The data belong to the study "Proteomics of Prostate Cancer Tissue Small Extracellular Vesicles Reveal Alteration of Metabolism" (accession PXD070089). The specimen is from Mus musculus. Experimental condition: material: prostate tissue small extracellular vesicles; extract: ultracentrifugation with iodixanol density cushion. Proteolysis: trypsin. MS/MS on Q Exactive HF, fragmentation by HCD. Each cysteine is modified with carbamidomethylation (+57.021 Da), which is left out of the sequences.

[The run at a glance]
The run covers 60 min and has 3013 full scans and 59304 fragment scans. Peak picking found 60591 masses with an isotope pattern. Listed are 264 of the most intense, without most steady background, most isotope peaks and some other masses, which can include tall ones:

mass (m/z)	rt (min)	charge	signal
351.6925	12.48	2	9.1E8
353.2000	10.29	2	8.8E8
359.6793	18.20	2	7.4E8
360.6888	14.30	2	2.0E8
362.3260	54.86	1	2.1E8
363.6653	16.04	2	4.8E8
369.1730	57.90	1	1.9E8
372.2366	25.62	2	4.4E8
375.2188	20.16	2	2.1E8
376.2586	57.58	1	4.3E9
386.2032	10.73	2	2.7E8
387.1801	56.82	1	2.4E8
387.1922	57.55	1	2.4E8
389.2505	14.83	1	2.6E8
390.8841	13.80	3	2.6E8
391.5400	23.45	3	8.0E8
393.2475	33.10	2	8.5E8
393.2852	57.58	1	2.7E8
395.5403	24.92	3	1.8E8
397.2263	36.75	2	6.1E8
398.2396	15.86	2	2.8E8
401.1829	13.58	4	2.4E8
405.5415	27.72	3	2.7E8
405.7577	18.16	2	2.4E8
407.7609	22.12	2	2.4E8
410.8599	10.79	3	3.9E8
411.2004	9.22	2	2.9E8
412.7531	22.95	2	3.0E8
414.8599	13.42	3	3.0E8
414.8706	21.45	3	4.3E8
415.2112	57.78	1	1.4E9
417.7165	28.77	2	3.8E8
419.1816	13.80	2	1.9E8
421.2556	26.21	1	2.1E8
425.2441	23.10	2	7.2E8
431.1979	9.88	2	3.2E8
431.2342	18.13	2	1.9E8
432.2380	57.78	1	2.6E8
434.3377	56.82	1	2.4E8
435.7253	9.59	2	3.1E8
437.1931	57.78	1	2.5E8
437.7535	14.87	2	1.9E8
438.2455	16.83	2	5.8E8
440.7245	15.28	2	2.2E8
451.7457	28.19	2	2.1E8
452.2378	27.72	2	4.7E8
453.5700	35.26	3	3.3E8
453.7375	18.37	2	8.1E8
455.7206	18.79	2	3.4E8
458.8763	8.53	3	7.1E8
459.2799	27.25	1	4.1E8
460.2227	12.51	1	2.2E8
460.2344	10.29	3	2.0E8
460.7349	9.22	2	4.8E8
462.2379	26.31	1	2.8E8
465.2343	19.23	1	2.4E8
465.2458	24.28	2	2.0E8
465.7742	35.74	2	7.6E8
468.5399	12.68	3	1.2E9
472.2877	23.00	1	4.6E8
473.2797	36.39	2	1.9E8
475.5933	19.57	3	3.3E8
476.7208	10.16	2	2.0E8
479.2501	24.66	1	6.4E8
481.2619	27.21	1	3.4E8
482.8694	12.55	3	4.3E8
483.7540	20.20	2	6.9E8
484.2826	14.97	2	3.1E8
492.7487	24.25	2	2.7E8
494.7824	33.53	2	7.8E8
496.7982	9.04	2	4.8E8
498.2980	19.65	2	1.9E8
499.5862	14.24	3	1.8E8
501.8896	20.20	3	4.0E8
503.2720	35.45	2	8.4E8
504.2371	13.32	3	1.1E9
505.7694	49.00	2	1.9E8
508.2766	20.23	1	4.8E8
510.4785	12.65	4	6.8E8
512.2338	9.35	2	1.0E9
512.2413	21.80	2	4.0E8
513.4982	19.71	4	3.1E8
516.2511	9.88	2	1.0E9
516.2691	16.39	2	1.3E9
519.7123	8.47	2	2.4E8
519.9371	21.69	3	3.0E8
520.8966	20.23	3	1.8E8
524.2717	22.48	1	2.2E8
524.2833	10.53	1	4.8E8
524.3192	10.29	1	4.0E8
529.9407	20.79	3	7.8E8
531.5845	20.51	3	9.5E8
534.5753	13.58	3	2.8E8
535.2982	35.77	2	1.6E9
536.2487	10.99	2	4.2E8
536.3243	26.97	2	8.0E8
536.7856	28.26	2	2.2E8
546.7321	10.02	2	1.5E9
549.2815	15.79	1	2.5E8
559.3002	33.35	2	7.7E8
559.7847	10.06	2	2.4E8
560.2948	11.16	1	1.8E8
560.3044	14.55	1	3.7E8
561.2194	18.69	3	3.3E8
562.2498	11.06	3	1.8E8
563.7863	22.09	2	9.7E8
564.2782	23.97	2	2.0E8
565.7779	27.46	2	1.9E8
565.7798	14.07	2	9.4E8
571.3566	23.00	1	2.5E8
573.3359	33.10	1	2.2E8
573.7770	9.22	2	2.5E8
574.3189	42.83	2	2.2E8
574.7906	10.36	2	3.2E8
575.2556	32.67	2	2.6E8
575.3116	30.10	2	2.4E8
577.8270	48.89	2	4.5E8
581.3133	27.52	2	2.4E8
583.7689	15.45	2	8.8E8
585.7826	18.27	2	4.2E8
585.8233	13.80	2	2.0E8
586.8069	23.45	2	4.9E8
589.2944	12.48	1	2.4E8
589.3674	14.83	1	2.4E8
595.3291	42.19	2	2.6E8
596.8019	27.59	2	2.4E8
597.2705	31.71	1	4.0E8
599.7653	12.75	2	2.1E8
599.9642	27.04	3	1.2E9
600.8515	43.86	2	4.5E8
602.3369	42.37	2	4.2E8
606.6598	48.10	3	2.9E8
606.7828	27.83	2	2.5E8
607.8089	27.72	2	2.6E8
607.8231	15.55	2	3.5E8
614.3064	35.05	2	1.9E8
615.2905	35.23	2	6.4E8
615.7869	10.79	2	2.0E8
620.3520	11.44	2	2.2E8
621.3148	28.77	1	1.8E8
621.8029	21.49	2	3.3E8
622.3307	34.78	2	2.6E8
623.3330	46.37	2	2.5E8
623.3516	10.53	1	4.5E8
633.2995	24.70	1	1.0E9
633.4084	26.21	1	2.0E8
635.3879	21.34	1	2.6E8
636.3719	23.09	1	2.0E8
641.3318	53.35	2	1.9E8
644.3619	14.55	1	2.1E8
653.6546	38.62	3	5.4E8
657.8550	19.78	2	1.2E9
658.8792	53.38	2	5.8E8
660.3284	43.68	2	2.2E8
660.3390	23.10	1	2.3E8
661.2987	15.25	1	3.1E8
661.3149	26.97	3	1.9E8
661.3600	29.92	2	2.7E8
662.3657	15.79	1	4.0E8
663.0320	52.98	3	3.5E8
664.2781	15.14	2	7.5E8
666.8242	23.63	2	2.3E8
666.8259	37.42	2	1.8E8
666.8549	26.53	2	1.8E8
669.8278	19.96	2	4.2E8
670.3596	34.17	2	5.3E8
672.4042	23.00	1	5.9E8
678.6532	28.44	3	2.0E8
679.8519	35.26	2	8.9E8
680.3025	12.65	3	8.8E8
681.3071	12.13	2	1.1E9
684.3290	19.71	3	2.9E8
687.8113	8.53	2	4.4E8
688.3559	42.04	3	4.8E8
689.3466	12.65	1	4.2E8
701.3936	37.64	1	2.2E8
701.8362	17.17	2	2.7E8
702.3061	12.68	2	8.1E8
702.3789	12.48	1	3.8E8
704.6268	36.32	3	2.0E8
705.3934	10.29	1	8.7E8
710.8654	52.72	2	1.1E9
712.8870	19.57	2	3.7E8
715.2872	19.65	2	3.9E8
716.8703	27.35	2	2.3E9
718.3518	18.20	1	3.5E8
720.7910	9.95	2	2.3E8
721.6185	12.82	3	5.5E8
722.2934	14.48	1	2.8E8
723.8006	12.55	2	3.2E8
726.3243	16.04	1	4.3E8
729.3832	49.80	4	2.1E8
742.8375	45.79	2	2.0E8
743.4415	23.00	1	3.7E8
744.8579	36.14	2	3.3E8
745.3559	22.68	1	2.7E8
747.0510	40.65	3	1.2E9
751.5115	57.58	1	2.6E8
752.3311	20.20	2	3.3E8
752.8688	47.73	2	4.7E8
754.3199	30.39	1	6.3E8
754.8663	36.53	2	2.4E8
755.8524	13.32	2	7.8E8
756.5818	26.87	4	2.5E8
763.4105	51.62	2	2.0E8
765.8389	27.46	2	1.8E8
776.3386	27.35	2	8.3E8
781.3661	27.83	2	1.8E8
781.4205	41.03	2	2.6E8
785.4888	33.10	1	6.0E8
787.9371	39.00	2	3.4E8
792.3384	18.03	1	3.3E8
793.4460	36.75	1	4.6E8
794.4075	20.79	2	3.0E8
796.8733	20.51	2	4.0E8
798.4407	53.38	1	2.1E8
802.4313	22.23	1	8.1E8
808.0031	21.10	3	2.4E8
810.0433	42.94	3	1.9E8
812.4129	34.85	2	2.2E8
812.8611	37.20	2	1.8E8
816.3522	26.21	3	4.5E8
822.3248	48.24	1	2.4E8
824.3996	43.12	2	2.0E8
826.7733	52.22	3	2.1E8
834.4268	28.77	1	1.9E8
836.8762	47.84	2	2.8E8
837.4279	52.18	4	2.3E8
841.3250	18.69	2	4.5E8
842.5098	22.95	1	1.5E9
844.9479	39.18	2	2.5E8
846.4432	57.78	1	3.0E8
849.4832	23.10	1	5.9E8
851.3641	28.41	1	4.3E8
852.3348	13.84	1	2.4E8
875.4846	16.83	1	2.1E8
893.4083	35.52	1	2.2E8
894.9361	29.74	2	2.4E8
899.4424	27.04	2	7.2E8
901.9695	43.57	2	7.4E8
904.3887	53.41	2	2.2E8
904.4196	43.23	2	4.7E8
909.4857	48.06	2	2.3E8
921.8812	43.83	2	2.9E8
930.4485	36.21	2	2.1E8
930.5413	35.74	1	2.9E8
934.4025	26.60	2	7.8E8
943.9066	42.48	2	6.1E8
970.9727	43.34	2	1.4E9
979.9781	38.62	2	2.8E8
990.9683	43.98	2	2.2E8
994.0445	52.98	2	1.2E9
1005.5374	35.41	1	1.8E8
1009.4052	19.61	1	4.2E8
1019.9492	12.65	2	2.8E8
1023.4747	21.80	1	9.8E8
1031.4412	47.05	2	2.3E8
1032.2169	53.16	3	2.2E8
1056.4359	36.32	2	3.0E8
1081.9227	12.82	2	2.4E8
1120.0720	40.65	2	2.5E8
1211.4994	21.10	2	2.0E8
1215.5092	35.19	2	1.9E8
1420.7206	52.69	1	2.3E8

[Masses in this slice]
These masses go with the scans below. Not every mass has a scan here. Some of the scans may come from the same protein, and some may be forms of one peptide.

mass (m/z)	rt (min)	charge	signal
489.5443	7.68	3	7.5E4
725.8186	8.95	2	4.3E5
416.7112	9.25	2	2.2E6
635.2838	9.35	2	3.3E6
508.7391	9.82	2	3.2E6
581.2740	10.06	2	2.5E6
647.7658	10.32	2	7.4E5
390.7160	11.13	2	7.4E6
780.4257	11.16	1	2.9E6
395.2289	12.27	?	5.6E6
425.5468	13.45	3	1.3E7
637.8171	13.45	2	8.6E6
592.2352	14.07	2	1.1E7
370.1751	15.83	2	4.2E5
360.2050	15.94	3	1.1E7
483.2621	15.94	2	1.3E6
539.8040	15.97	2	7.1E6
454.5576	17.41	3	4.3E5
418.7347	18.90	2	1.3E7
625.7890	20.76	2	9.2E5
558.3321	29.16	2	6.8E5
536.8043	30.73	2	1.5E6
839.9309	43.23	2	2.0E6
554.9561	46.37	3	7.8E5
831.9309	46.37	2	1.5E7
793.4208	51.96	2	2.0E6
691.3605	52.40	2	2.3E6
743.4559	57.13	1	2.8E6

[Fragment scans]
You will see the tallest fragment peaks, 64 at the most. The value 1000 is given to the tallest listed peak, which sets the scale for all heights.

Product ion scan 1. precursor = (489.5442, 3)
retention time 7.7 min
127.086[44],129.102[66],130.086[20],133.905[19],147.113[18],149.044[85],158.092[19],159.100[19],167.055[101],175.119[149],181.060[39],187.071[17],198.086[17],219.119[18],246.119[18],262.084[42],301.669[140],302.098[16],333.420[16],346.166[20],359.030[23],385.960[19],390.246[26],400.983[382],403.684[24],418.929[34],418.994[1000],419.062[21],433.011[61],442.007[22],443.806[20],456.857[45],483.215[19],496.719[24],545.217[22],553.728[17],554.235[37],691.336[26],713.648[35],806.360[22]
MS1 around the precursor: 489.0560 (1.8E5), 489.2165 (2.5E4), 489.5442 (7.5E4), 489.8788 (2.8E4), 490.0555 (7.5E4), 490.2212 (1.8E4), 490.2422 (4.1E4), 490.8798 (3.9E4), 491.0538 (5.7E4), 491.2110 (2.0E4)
Candidates, best first:
#1 NM[+15.9949]VNGEDGEDSKR [high, 90%]
From: Seminal vesicle secretory protein 6 (Svs6, Q64356)
Marked peaks: 175.119: y1, 390.246: y3, 691.336: y6, 346.166: y6^2+, 806.360: y7, 403.684: y7^2+, 496.719: y9^2+, 262.084: b2, 158.092: y1-NH3, 545.217: y10-NH3^2+, 198.086: b2-CH4SO

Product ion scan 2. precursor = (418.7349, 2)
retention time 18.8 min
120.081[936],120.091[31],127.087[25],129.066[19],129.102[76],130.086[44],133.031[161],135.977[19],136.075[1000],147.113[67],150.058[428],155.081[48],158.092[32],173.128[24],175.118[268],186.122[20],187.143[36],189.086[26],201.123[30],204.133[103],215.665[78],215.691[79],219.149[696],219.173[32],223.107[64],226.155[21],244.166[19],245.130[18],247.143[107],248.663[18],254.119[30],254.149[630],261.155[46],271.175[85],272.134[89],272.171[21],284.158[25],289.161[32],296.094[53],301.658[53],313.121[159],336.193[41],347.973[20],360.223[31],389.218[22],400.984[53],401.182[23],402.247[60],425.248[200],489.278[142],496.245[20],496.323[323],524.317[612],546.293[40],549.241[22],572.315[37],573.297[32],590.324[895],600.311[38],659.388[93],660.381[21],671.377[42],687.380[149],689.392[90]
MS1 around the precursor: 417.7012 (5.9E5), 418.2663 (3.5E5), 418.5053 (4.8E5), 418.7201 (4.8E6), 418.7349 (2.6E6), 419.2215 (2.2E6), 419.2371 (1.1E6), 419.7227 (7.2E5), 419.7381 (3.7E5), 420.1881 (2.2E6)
Candidates, best first:
#1 FVTSINR [very high, 99%]
From: Cell adhesion molecule CEACAM10 (Ceacam10, Q61400)
Marked peaks: 175.118: y1, 289.161: y2, 402.247: y3, 489.278: y4, 590.324: y5, 689.392: y6, 247.143: b2, 158.092: y1-NH3, 272.134: y2-NH3, 572.315: y5-H2O, 573.297: y5-NH3, 671.377: y6-H2O, 336.193: y6-H2O^2+, 219.149: a2, 120.081: imm. F

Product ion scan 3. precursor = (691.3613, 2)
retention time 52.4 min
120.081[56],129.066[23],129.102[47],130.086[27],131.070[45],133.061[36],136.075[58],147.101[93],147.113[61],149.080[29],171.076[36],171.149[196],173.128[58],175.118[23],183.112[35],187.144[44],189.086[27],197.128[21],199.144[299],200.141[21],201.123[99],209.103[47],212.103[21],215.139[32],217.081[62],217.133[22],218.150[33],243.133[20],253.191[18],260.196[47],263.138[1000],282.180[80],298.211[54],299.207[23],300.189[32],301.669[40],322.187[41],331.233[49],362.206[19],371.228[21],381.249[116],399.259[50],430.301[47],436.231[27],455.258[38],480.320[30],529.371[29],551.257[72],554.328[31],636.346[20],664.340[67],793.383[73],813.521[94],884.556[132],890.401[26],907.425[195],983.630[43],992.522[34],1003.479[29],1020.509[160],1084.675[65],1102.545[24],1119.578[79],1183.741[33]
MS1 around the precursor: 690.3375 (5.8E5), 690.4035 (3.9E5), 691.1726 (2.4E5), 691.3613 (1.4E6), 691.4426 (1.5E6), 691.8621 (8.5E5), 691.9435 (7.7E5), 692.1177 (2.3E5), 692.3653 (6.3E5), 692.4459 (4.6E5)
Candidates, best first:
#1 AHLNDLENIVPF [very high, 99%]
From: Microsomal glutathione S-transferase 1 (Mgst1, Q91VS7)
Marked peaks: 263.138: y2, 362.206: y3, 209.103: b2, 322.187: b3, 436.231: b4, 551.257: b5, 664.340: b6, 793.383: b7, 907.425: b8, 1020.509: b9, 1119.578: b10, 890.401: b8-NH3, 1003.479: b9-NH3, 1102.545: b10-NH3, 636.346: a6, 197.128: int VP, 215.139: int LE-CO, 243.133: int LE, 120.081: imm. F

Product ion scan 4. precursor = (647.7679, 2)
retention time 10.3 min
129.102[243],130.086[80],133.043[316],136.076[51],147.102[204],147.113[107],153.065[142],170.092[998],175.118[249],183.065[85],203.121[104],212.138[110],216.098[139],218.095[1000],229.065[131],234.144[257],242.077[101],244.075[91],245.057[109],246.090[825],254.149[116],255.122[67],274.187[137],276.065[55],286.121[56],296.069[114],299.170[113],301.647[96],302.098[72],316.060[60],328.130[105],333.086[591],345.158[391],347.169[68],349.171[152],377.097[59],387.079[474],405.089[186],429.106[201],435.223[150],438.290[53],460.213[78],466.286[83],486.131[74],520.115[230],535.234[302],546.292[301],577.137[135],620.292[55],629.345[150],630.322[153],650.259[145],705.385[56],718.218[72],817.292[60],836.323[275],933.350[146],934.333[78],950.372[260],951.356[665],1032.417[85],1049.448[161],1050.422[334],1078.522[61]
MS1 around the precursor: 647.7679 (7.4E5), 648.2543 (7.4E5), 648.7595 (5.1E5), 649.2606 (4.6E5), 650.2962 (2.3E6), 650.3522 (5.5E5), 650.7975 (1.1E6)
Candidates, best first:
#1 NMVNGEDGEDSK [very high, 99%]
From: Seminal vesicle secretory protein 6 (Svs6, Q64356)
Marked peaks: 147.113: y1, 234.144: y2, 349.171: y3, 535.234: y5, 650.259: y6, 836.323: y8, 950.372: y9, 1049.448: y10, 246.090: b2, 345.158: b3, 129.102: y1-H2O, 130.086: y1-NH3, 933.350: y9-NH3, 1032.417: y10-NH3, 229.065: b2-NH3, 328.130: b3-NH3, 218.095: a2, 302.098: int GED

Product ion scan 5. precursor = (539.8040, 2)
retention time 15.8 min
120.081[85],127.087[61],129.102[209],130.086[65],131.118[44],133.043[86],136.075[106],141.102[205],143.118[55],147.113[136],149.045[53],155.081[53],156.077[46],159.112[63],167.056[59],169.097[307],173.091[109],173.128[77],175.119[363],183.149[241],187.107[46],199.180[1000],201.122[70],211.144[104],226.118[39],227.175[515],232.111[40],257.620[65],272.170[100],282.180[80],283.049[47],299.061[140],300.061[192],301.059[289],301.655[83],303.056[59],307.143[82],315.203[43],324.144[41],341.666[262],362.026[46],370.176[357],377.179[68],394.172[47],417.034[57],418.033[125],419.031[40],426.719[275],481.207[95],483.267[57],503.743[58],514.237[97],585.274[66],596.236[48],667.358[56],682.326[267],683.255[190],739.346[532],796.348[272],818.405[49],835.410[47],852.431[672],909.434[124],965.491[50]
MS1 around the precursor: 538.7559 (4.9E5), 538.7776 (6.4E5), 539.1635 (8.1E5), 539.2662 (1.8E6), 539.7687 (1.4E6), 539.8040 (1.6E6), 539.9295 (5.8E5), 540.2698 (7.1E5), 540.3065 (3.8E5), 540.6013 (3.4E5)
Candidates, best first:
#1 IILGPAHSDR [very high, 99%]
From: Cell adhesion molecule CEACAM10 (Ceacam10, Q61400)
Marked peaks: 175.119: y1, 377.179: y3, 514.237: y4, 585.274: y5, 682.326: y6, 341.666: y6^2+, 739.346: y7, 370.176: y7^2+, 852.431: y8, 426.719: y8^2+, 227.175: b2, 835.410: y8-NH3, 199.180: a2, 127.087: int GP-CO, 141.102: int PA-CO, 155.081: int GP, 169.097: int PA, 226.118: int GPA

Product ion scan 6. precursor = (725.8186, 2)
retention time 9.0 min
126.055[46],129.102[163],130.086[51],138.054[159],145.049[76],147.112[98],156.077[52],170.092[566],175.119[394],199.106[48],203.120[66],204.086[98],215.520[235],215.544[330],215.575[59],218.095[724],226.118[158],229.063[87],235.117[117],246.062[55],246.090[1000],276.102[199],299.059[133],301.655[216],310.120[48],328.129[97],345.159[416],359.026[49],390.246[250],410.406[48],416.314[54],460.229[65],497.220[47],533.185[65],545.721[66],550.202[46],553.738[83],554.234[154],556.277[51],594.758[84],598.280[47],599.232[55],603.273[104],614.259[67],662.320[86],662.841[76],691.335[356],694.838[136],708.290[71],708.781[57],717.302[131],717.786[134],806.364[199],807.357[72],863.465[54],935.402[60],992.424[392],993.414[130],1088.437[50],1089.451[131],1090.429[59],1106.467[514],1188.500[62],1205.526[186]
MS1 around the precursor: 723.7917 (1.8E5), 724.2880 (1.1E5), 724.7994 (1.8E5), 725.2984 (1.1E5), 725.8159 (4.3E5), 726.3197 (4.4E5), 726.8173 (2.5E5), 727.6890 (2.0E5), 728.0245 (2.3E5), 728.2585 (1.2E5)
Compared with scan 1, the neutral mass is about 15.99 Da lighter. Recurring here: scan 1's y1, y3, y6 and y7. Moved by the same mass: that scan's b2 to 246.090.
Candidates, best first:
#1 NMVNGEDGEDSKR [very high, 99%]
From: Seminal vesicle secretory protein 6 (Svs6, Q64356)
Marked peaks: 175.119: y1, 390.246: y3, 691.335: y6, 806.364: y7, 935.402: y8, 992.424: y9, 1106.467: y10, 553.738: y10^2+, 1205.526: y11, 603.273: y11^2+, 246.090: b2, 345.159: b3, 1089.451: y10-NH3, 1188.500: y11-NH3, 594.758: y11-NH3^2+, 229.063: b2-NH3, 328.129: b3-NH3, 218.095: a2, 717.302: parent-NH3^2+

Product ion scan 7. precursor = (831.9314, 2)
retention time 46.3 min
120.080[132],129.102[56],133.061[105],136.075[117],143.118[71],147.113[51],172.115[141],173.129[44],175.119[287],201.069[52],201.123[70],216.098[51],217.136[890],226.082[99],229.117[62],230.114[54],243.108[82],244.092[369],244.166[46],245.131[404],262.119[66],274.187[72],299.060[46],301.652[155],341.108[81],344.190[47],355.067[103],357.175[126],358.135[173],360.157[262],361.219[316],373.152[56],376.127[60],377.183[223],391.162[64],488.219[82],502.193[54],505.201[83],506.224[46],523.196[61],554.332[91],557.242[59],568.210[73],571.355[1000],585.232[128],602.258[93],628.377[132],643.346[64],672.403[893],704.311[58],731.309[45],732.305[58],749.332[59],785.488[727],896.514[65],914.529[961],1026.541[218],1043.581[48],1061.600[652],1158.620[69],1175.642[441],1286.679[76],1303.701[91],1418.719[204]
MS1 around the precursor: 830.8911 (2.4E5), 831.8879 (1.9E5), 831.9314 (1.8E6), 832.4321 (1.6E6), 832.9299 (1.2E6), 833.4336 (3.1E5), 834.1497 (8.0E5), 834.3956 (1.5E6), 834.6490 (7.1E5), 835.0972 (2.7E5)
Candidates, best first:
#1 MLDQNFEITPISVR [very high, 99%]
From: Cell adhesion molecule CEACAM10 (Ceacam10, Q61400)
Marked peaks: 175.119: y1, 274.187: y2, 361.219: y3, 571.355: y5, 672.403: y6, 785.488: y7, 914.529: y8, 1061.600: y9, 1175.642: y10, 1303.701: y11, 1418.719: y12, 245.131: b2, 360.157: b3, 488.219: b4, 602.258: b5, 749.332: b6, 344.190: y3-NH3, 554.332: y5-NH3, 896.514: y8-H2O, 1043.581: y9-H2O, 1158.620: y10-NH3, 1286.679: y11-NH3, 643.346: y11-H2O^2+, 585.232: b5-NH3, 731.309: b6-H2O, 732.305: b6-NH3, 217.136: a2, 173.129: int IS-CO, 201.123: int IS, 216.098: int DQ-CO, 229.117: int LD, 243.108: int QN, 244.092: int DQ, 262.119: int NF, 357.175: int LDQ, 358.135: int DQN, 373.152: int NFE-H2O, 391.162: int NFE, 505.201: int DQNF, 120.080: imm. F

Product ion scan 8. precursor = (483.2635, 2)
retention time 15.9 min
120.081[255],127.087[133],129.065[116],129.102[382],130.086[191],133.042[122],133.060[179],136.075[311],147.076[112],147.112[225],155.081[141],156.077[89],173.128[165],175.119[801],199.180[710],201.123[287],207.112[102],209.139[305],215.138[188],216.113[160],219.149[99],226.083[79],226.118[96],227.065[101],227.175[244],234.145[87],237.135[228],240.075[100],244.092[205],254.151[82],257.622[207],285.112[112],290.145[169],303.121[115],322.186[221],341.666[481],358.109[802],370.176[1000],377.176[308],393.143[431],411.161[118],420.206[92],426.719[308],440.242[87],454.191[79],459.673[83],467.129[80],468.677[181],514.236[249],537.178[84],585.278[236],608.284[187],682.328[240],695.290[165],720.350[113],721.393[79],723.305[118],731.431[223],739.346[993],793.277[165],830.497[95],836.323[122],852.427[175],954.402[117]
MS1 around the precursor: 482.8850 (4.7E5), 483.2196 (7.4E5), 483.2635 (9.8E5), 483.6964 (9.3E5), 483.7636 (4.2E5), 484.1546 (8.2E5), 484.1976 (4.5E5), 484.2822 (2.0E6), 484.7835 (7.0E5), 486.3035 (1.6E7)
Compared with scan 5, this peptide measures about 113.08 Da lighter. The peaks in common include that scan's y4, y5, y6, y6^2+, y7, y7^2+, y8 and y8^2+.
Candidates, best first:
#1 ILGPAHSDR [very high, 99%]
From: Cell adhesion molecule CEACAM10 (Ceacam10, Q61400)
Marked peaks: 175.119: y1, 290.145: y2, 377.176: y3, 514.236: y4, 257.622: y4^2+, 585.278: y5, 682.328: y6, 341.666: y6^2+, 739.346: y7, 370.176: y7^2+, 852.427: y8, 426.719: y8^2+, 227.175: b2, 199.180: a2, 127.087: int GP-CO, 155.081: int GP, 226.118: int GPA, 411.161: int AHSD

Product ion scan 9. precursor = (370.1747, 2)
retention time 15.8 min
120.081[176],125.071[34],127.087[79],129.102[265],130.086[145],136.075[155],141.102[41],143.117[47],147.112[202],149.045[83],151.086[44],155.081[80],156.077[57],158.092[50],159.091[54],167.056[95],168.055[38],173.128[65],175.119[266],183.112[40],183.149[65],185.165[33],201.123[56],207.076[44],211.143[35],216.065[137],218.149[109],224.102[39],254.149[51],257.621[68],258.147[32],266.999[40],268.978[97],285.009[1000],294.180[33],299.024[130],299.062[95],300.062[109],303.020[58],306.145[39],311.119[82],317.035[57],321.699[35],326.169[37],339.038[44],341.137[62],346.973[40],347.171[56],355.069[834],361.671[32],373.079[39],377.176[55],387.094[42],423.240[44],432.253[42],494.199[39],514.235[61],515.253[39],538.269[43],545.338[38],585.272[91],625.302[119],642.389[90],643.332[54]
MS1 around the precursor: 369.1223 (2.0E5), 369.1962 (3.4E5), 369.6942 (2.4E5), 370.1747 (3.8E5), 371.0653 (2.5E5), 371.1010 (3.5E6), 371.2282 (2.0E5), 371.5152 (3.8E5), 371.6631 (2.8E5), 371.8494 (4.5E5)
Candidates, best first:
#1 GPAHSDR [low, 45%]
#2 something unlisted [low, 55%]
From: Cell adhesion molecule CEACAM10 (Ceacam10, Q61400), if the peptide is right
Marked peaks: 175.119: y1, 377.176: y3, 514.235: y4, 257.621: y4^2+, 585.272: y5, 155.081: b2, 158.092: y1-NH3, 127.087: a2

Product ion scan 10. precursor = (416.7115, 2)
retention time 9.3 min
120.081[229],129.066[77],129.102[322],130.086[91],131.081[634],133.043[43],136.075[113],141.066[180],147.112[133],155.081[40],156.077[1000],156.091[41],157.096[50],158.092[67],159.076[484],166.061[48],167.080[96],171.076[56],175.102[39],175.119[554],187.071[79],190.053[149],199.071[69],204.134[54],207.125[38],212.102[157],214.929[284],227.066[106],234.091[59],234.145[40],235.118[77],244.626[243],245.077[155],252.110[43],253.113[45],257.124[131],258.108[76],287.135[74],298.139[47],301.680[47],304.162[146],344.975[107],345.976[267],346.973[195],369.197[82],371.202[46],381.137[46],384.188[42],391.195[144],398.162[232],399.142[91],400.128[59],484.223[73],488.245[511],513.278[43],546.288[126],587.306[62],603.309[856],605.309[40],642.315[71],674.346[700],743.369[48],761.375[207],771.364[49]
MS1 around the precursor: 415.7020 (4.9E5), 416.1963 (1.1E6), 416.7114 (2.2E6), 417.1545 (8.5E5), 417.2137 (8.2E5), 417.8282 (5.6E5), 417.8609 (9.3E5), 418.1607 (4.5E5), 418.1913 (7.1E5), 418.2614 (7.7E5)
Candidates, best first:
#1 ASAGEIER [very high, 99%]
From: Seminal vesicle secretory protein 6 (Svs6, Q64356)
Marked peaks: 175.119: y1, 304.162: y2, 546.288: y4, 603.309: y5, 674.346: y6, 761.375: y7, 159.076: b2, 287.135: b4, 158.092: y1-NH3, 743.369: y7-H2O, 141.066: b2-H2O, 212.102: b3-H2O, 131.081: a2, 129.066: int AG, 187.071: int GE, 258.108: int AGE

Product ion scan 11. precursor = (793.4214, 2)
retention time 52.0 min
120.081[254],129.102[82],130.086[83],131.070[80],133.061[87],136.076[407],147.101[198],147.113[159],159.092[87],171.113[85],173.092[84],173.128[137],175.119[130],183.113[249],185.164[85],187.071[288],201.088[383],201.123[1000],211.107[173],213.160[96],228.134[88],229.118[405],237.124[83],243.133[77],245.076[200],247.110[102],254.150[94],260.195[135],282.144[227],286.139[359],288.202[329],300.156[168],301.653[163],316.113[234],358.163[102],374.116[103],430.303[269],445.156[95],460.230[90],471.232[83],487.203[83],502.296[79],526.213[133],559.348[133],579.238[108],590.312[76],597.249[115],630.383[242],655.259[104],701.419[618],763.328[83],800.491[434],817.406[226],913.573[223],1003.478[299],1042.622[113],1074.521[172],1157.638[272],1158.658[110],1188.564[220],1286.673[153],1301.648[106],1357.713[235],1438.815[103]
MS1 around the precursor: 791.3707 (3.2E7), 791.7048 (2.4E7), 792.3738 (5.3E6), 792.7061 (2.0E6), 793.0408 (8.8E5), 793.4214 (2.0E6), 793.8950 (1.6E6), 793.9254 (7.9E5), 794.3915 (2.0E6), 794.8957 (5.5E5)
Candidates, best first:
#1 EVAEDELVAAEGLLK [very high, 99%]
From: Laminin subunit alpha-2 (Lama2, Q60675)
Marked peaks: 147.113: y1, 260.195: y2, 430.303: y4, 559.348: y5, 630.383: y6, 701.419: y7, 800.491: y8, 913.573: y9, 1042.622: y10, 1157.638: y11, 1286.673: y12, 1357.713: y13, 229.118: b2, 300.156: b3, 129.102: y1-H2O, 130.086: y1-NH3, 211.107: b2-H2O, 282.144: b3-H2O, 526.213: b5-H2O, 655.259: b6-H2O, 201.123: a2, 171.113: int VA, 173.092: int AE-CO, 185.164: int LV-CO, 187.071: int EG, 201.088: int AE, 213.160: int LV, 243.133: int EL, 245.076: int ED, 316.113: int AED, 358.163: int DEL, 445.156: int AEDE, 487.203: int EDEL

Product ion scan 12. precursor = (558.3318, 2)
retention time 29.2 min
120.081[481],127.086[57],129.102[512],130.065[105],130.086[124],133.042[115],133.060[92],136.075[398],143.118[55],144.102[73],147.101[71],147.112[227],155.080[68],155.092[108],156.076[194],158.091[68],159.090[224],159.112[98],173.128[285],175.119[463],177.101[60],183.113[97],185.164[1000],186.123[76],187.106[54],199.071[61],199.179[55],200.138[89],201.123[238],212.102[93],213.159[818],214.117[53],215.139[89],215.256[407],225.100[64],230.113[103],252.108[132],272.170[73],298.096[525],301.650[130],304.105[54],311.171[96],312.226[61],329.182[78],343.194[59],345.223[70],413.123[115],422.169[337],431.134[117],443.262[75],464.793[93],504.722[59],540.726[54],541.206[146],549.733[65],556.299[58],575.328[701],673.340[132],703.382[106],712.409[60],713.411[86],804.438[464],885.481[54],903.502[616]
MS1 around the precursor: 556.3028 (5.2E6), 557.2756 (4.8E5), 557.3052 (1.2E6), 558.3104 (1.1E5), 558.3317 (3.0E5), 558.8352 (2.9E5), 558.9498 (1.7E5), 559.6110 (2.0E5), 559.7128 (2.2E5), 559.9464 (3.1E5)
Candidates, best first:
#1 VIVTQPGFVR [very high, 99%]
From: Placenta-specific gene 8 protein (Plac8, Q9JI48)
Marked peaks: 175.119: y1, 575.328: y5, 703.382: y6, 804.438: y7, 903.502: y8, 213.159: b2, 312.226: b3, 158.091: y1-NH3, 185.164: a2, 127.086: int PG-CO, 155.080: int PG, 173.128: int VT-CO, 183.113: int VT-H2O, 201.123: int VT, 212.102: int TQ-H2O, 230.113: int TQ, 311.171: int VTQ-H2O, 329.182: int VTQ, 120.081: imm. F

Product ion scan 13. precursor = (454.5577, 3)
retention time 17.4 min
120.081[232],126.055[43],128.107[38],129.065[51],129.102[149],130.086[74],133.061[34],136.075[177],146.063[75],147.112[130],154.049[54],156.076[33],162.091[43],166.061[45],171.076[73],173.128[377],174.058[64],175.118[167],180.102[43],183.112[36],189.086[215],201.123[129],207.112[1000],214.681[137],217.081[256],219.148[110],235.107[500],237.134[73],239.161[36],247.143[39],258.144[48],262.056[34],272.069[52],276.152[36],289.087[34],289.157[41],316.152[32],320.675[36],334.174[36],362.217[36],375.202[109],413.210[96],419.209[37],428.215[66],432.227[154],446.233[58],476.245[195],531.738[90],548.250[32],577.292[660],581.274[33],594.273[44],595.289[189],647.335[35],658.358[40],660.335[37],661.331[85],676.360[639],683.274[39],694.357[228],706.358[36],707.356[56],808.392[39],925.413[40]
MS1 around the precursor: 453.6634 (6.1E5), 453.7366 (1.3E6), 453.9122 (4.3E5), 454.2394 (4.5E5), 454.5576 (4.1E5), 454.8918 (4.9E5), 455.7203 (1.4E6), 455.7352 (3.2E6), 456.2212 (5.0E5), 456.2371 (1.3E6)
Candidates, best first:
#1 SIVHEEVYEEK [very high, 99%]
From: Seminal vesicle secretory protein 6 (Svs6, Q64356)
Marked peaks: 147.112: y1, 276.152: y2, 925.413: y7, 531.738: y8^2+, 581.274: y9^2+, 201.123: b2, 129.102: y1-H2O, 130.086: y1-NH3, 258.144: y2-H2O, 183.112: b2-H2O, 173.128: a2, 136.075: imm. Y

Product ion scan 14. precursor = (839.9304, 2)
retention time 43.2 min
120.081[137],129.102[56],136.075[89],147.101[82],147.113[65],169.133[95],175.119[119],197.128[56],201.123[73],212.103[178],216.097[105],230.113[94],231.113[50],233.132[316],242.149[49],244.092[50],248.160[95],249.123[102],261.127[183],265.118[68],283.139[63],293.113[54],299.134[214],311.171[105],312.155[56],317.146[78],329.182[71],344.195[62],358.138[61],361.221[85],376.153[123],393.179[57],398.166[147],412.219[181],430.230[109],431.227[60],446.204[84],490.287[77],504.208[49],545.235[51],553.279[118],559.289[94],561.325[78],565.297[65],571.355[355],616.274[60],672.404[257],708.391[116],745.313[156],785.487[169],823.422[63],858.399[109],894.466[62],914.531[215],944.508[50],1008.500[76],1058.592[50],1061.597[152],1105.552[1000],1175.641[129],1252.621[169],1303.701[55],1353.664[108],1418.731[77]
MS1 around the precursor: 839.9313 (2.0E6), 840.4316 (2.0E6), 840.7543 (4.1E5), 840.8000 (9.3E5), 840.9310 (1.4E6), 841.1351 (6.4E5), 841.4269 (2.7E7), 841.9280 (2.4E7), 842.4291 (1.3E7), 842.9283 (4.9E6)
Compared with scan 7, the neutral mass is about 16.00 Da heavier. Recurring here: scan 7's y5, y6, y7, y8, y9, y10, y11 and y12. Moved by the same mass: that scan's b2 to 261.127, b3 to 376.153, b4 to 504.208.
Candidates, best first:
#1 M[+15.9949]LDQNFEITPISVR [very high, 99%]
From: Cell adhesion molecule CEACAM10 (Ceacam10, Q61400)
Marked peaks: 175.119: y1, 361.221: y3, 571.355: y5, 672.404: y6, 785.487: y7, 914.531: y8, 1061.597: y9, 1175.641: y10, 1303.701: y11, 1418.731: y12, 261.127: b2, 376.153: b3, 504.208: b4, 344.195: y3-NH3, 197.128: b2-CH4SO, 312.155: b3-CH4SO, 233.132: a2, 358.138: int DQN, 120.081: imm. F

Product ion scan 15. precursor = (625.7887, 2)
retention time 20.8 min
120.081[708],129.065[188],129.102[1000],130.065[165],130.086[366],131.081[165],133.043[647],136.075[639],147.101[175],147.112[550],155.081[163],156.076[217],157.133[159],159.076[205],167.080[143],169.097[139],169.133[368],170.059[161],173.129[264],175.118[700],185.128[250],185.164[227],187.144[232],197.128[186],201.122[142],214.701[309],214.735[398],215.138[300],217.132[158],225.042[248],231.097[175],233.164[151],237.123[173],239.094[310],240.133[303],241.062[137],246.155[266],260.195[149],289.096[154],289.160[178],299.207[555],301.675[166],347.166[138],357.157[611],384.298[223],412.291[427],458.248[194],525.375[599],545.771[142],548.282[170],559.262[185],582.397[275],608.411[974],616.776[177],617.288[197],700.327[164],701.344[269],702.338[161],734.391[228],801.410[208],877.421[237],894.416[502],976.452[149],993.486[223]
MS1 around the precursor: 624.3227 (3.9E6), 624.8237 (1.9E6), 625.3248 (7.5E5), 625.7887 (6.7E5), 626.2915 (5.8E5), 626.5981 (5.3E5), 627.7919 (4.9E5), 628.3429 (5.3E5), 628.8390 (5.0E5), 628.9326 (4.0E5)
Candidates, best first:
#1 CPVCSVCQLK [very high, 99%]
From: Placenta-specific gene 8 protein (Plac8, Q9JI48)
Marked peaks: 147.112: y1, 260.195: y2, 548.282: y4, 734.391: y6, 894.416: y7, 993.486: y8, 545.771: y9^2+, 357.157: b3, 129.102: y1-H2O, 130.086: y1-NH3, 976.452: y8-NH3, 133.043: a1, 616.776: parent-H2O^2+

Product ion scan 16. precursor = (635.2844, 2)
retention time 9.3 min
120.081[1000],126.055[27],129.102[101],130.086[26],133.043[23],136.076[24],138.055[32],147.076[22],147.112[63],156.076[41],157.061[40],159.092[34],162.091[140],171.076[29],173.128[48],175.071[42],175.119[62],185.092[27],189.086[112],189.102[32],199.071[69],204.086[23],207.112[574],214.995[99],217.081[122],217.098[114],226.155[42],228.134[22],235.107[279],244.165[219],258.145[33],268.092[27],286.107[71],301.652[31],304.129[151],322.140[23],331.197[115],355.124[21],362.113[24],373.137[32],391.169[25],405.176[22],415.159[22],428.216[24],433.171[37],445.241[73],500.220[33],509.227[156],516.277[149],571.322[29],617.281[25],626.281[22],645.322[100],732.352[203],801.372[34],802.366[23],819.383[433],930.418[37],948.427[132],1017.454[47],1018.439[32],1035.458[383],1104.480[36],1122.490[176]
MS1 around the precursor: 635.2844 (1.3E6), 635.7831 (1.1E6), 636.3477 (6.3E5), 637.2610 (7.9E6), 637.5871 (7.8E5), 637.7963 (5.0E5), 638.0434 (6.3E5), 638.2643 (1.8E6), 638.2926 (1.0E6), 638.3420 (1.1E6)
Candidates, best first:
#1 FSSESSEANSPK [very high, 99%]
From: Seminal vesicle secretory protein 6 (Svs6, Q64356)
Marked peaks: 147.112: y1, 244.165: y2, 331.197: y3, 445.241: y4, 516.277: y5, 645.322: y6, 732.352: y7, 819.383: y8, 948.427: y9, 1035.458: y10, 1122.490: y11, 235.107: b2, 322.140: b3, 129.102: y1-H2O, 130.086: y1-NH3, 226.155: y2-H2O, 428.216: y4-NH3, 801.372: y8-H2O, 930.418: y9-H2O, 1017.454: y10-H2O, 1018.439: y10-NH3, 509.227: y10-H2O^2+, 1104.480: y11-H2O, 217.098: b2-H2O, 304.129: b3-H2O, 433.171: b4-H2O, 207.112: a2, 626.281: parent-H2O^2+, 147.076: int SS-CO, 157.061: int SS-H2O, 175.071: int SS, 185.092: int SP, 189.086: int SE-CO, 199.071: int SE-H2O, 217.081: int SE, 120.081: imm. F

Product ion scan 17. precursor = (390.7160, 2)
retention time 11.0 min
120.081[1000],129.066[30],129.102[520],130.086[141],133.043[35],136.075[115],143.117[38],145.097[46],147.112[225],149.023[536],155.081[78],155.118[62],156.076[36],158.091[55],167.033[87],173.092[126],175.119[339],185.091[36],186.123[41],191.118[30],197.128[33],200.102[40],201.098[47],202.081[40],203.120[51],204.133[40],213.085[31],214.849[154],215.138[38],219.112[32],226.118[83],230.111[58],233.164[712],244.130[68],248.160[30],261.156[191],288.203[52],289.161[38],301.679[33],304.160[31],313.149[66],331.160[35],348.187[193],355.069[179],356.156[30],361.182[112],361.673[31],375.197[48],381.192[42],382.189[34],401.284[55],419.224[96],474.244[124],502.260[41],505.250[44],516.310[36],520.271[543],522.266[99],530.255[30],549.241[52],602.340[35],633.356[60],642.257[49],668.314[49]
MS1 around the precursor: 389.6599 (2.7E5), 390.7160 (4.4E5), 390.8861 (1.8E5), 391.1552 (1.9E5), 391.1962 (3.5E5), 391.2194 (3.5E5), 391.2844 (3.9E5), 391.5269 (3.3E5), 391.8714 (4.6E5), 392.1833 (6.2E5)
Candidates, best first:
#1 FITASNK [very high, 99%]
From: Cell adhesion molecule CEACAM10 (Ceacam10, Q61400)
Marked peaks: 147.112: y1, 348.187: y3, 419.224: y4, 633.356: y6, 261.156: b2, 520.271: b5, 129.102: y1-H2O, 130.086: y1-NH3, 244.130: y2-NH3, 331.160: y3-NH3, 502.260: b5-H2O, 233.164: a2, 145.097: int TA-CO, 155.081: int TA-H2O, 173.092: int TA, 197.128: int IT-H2O, 202.081: int SN, 215.138: int IT, 120.081: imm. F

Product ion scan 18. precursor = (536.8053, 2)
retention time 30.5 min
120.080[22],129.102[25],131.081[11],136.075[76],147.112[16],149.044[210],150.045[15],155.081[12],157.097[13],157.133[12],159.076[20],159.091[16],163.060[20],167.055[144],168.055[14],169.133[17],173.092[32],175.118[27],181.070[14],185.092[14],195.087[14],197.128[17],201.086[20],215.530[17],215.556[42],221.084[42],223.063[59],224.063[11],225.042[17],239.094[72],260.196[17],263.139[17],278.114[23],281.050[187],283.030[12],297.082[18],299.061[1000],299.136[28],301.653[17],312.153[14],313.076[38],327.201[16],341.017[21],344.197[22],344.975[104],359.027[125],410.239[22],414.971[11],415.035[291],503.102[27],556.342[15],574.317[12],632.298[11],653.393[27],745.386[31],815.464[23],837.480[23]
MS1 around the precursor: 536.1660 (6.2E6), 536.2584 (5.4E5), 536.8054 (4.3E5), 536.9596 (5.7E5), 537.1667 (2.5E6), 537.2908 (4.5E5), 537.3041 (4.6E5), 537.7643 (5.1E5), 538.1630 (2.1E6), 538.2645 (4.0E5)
Candidates, best first:
#1 SAVGALEGQLK [moderate, 65%]
#2 something unlisted [very low, 35%]
From: Cathepsin S (Ctss, O70370), if the peptide is right
Marked peaks: 147.112: y1, 260.196: y2, 574.317: y5, 815.464: y8, 159.076: b2, 129.102: y1-H2O, 131.081: a2

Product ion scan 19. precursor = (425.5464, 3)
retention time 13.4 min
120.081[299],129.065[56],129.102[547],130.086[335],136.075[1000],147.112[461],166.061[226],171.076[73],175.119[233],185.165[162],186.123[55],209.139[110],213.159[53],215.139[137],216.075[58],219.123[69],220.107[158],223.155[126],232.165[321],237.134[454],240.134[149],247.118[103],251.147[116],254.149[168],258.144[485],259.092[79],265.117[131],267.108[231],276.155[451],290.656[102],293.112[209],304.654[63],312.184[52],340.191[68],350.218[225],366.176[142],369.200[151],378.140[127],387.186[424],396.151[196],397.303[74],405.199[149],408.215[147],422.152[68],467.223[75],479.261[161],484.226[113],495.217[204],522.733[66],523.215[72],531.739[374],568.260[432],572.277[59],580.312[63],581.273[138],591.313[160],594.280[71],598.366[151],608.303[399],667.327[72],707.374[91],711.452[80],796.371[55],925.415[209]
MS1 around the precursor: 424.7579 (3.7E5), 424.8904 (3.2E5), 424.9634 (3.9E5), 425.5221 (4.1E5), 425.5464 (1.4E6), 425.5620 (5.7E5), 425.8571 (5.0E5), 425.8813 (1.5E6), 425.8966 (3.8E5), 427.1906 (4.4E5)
Against scan 13, this peptide measures about 87.03 Da lighter. Recurring here: that scan's y1, y2, y7, y8^2+ and y9^2+.
Candidates, best first:
#1 IVHEEVYEEK [very high, 99%]
From: Seminal vesicle secretory protein 6 (Svs6, Q64356)
Marked peaks: 147.112: y1, 276.155: y2, 405.199: y3, 568.260: y4, 667.327: y5, 796.371: y6, 925.415: y7, 531.739: y8^2+, 581.273: y9^2+, 213.159: b2, 350.218: b3, 479.261: b4, 240.134: b4^2+, 608.303: b5, 304.654: b5^2+, 707.374: b6, 129.102: y1-H2O, 130.086: y1-NH3, 258.144: y2-H2O, 387.186: y3-H2O, 522.733: y8-H2O^2+, 185.165: a2, 580.312: a5, 209.139: int VH-CO, 237.134: int VH, 259.092: int EE, 265.117: int YE-CO, 267.108: int HE, 293.112: int YE, 366.176: int VHE, 378.140: int HEE-H2O, 396.151: int HEE, 422.152: int YEE, 495.217: int VHEE, 136.075: imm. Y

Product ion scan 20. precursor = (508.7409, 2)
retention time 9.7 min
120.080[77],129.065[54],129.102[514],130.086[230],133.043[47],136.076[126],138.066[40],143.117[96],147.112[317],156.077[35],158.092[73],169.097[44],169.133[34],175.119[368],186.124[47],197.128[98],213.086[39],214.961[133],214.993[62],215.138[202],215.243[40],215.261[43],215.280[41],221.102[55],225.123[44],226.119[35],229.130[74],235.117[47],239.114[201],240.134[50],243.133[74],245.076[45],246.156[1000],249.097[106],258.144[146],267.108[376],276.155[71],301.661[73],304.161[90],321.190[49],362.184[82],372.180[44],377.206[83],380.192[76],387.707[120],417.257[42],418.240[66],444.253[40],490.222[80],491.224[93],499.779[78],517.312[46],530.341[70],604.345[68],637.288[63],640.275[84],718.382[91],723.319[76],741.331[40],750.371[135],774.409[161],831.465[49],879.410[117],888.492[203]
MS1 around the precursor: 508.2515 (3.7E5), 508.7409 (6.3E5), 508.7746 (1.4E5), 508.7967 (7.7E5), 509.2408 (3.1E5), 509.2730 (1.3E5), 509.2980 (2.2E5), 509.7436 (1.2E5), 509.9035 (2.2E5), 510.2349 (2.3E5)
Candidates, best first:
#1 HEIEMTEK [very high, 99%]
From: Laminin subunit alpha-2 (Lama2, Q60675)
Marked peaks: 147.112: y1, 276.155: y2, 377.206: y3, 637.288: y5, 750.371: y6, 879.410: y7, 267.108: b2, 380.192: b3, 640.275: b5, 741.331: b6, 129.102: y1-H2O, 130.086: y1-NH3, 258.144: y2-H2O, 249.097: b2-H2O, 362.184: b3-H2O, 491.224: b4-H2O, 723.319: b6-H2O, 239.114: a2, 372.180: int EIE

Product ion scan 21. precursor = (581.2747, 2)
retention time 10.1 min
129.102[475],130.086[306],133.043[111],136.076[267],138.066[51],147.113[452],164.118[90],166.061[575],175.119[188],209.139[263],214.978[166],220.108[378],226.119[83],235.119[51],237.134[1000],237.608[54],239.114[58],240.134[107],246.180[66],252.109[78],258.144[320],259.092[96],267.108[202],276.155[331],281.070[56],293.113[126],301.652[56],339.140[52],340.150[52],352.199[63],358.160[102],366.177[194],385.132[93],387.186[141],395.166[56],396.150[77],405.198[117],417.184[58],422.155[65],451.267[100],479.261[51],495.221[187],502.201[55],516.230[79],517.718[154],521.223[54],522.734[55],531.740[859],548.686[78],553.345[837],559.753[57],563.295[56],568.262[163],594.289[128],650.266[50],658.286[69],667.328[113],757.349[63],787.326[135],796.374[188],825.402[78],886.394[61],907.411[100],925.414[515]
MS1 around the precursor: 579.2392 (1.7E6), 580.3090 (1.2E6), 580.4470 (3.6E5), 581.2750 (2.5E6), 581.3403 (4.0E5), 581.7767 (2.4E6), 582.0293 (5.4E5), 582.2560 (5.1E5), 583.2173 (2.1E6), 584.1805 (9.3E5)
Compared with scan 19, this peptide measures about 113.08 Da lighter. Shared peaks include that scan's y1, y2, y3, y4, y5, y6, y7 and y8^2+. Moved by the same mass: that scan's b3 to 237.134 (b2 here), b4 to 366.177 (b3 here), b5 to 495.221 (b4 here), b6 to 594.289 (b5 here).
Candidates, best first:
#1 VHEEVYEEK [very high, 99%]
From: Seminal vesicle secretory protein 6 (Svs6, Q64356)
Marked peaks: 147.113: y1, 276.155: y2, 405.198: y3, 568.262: y4, 667.328: y5, 796.374: y6, 925.414: y7, 531.740: y8^2+, 237.134: b2, 366.177: b3, 495.221: b4, 594.289: b5, 757.349: b6, 886.394: b7, 129.102: y1-H2O, 130.086: y1-NH3, 258.144: y2-H2O, 387.186: y3-H2O, 907.411: y7-H2O, 522.734: y8-H2O^2+, 209.139: a2, 239.114: int HE-CO, 259.092: int EE, 267.108: int HE, 293.113: int YE, 340.150: int EEV-H2O, 358.160: int EEV, 396.150: int HEE, 422.155: int YEE, 521.223: int EEVY, 136.076: imm. Y

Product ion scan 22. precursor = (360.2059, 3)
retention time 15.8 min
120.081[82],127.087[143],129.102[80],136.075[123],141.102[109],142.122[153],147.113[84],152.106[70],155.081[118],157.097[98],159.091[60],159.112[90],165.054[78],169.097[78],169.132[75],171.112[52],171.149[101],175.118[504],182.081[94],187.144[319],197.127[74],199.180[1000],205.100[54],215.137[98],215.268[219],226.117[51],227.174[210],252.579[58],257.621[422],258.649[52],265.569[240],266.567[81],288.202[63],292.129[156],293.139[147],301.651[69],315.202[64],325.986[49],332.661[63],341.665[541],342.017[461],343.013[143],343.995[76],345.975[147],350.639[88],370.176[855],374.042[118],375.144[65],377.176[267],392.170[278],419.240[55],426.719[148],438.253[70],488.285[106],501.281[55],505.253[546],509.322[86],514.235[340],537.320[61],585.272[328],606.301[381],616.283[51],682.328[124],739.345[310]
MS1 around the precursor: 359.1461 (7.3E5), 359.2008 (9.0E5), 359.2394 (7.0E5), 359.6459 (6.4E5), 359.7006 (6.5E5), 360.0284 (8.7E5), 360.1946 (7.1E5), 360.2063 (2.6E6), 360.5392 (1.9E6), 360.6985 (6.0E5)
The same neutral mass as scan 5, at another charge and at about the same time. Shared peaks include that scan's y3, y4, y5, y6, y6^2+, y7, y7^2+ and y8^2+.
Candidates, best first:
#1 IILGPAHSDR [very high, 99%]
From: Cell adhesion molecule CEACAM10 (Ceacam10, Q61400)
Marked peaks: 175.118: y1, 377.176: y3, 514.235: y4, 257.621: y4^2+, 585.272: y5, 293.139: y5^2+, 682.328: y6, 341.665: y6^2+, 739.345: y7, 370.176: y7^2+, 426.719: y8^2+, 227.174: b2, 332.661: y6-H2O^2+, 199.180: a2, 127.087: int GP-CO, 141.102: int PA-CO, 155.081: int GP, 169.097: int PA, 171.112: int LG, 226.117: int GPA

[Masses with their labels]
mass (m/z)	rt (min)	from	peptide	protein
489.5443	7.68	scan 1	NM[+15.9949]VNGEDGEDSKR	Svs6
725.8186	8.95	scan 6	NMVNGEDGEDSKR	Svs6
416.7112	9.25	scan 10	ASAGEIER	Svs6
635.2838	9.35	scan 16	FSSESSEANSPK	Svs6
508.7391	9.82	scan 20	HEIEMTEK	Lama2
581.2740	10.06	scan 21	VHEEVYEEK	Svs6
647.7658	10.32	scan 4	NMVNGEDGEDSK	Svs6
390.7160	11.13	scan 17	FITASNK	Ceacam10
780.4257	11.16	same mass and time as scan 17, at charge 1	FITASNK	Ceacam10
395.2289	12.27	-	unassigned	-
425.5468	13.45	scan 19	IVHEEVYEEK	Svs6
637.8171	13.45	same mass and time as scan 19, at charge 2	IVHEEVYEEK	Svs6
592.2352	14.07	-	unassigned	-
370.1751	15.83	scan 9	GPAHSDR (only a guess)	Ceacam10, if the peptide is right
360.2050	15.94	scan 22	IILGPAHSDR	Ceacam10
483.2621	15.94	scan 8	ILGPAHSDR	Ceacam10
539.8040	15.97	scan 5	IILGPAHSDR	Ceacam10
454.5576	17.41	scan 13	SIVHEEVYEEK	Svs6
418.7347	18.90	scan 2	FVTSINR	Ceacam10
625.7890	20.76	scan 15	CPVCSVCQLK	Plac8
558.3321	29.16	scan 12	VIVTQPGFVR	Plac8
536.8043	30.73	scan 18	SAVGALEGQLK (uncertain)	Ctss, if the peptide is right
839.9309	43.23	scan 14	M[+15.9949]LDQNFEITPISVR	Ceacam10
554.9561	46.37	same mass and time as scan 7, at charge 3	MLDQNFEITPISVR	Ceacam10
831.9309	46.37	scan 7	MLDQNFEITPISVR	Ceacam10
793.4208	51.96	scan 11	EVAEDELVAAEGLLK	Lama2
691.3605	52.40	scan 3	AHLNDLENIVPF	Mgst1
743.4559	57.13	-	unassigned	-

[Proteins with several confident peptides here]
- Scans 1, 4, 6, 10, 13, 16, 19 and 21: 7 peptides of Seminal vesicle secretory protein 6 (Svs6, Q64356). These scans cover residues 35-57 and 62-82 of its 99 residues.
- Scans 2, 5, 7, 8, 14, 17 and 22: 5 peptides of Cell adhesion molecule CEACAM10 (Ceacam10, Q61400). These scans cover residues 82-88, 124-137 and 202-218 of its 265 residues. Scan 9 may belong here too.
- Scans 11 and 20: 2 peptides of Laminin subunit alpha-2 (Lama2, Q60675). These scans cover residues 1298-1305 and 1734-1748 of its 3118 residues.
- Scans 12 and 15: 2 peptides of Placenta-specific gene 8 protein (Plac8, Q9JI48). These scans cover residues 7-16 and 91-100 of its 112 residues.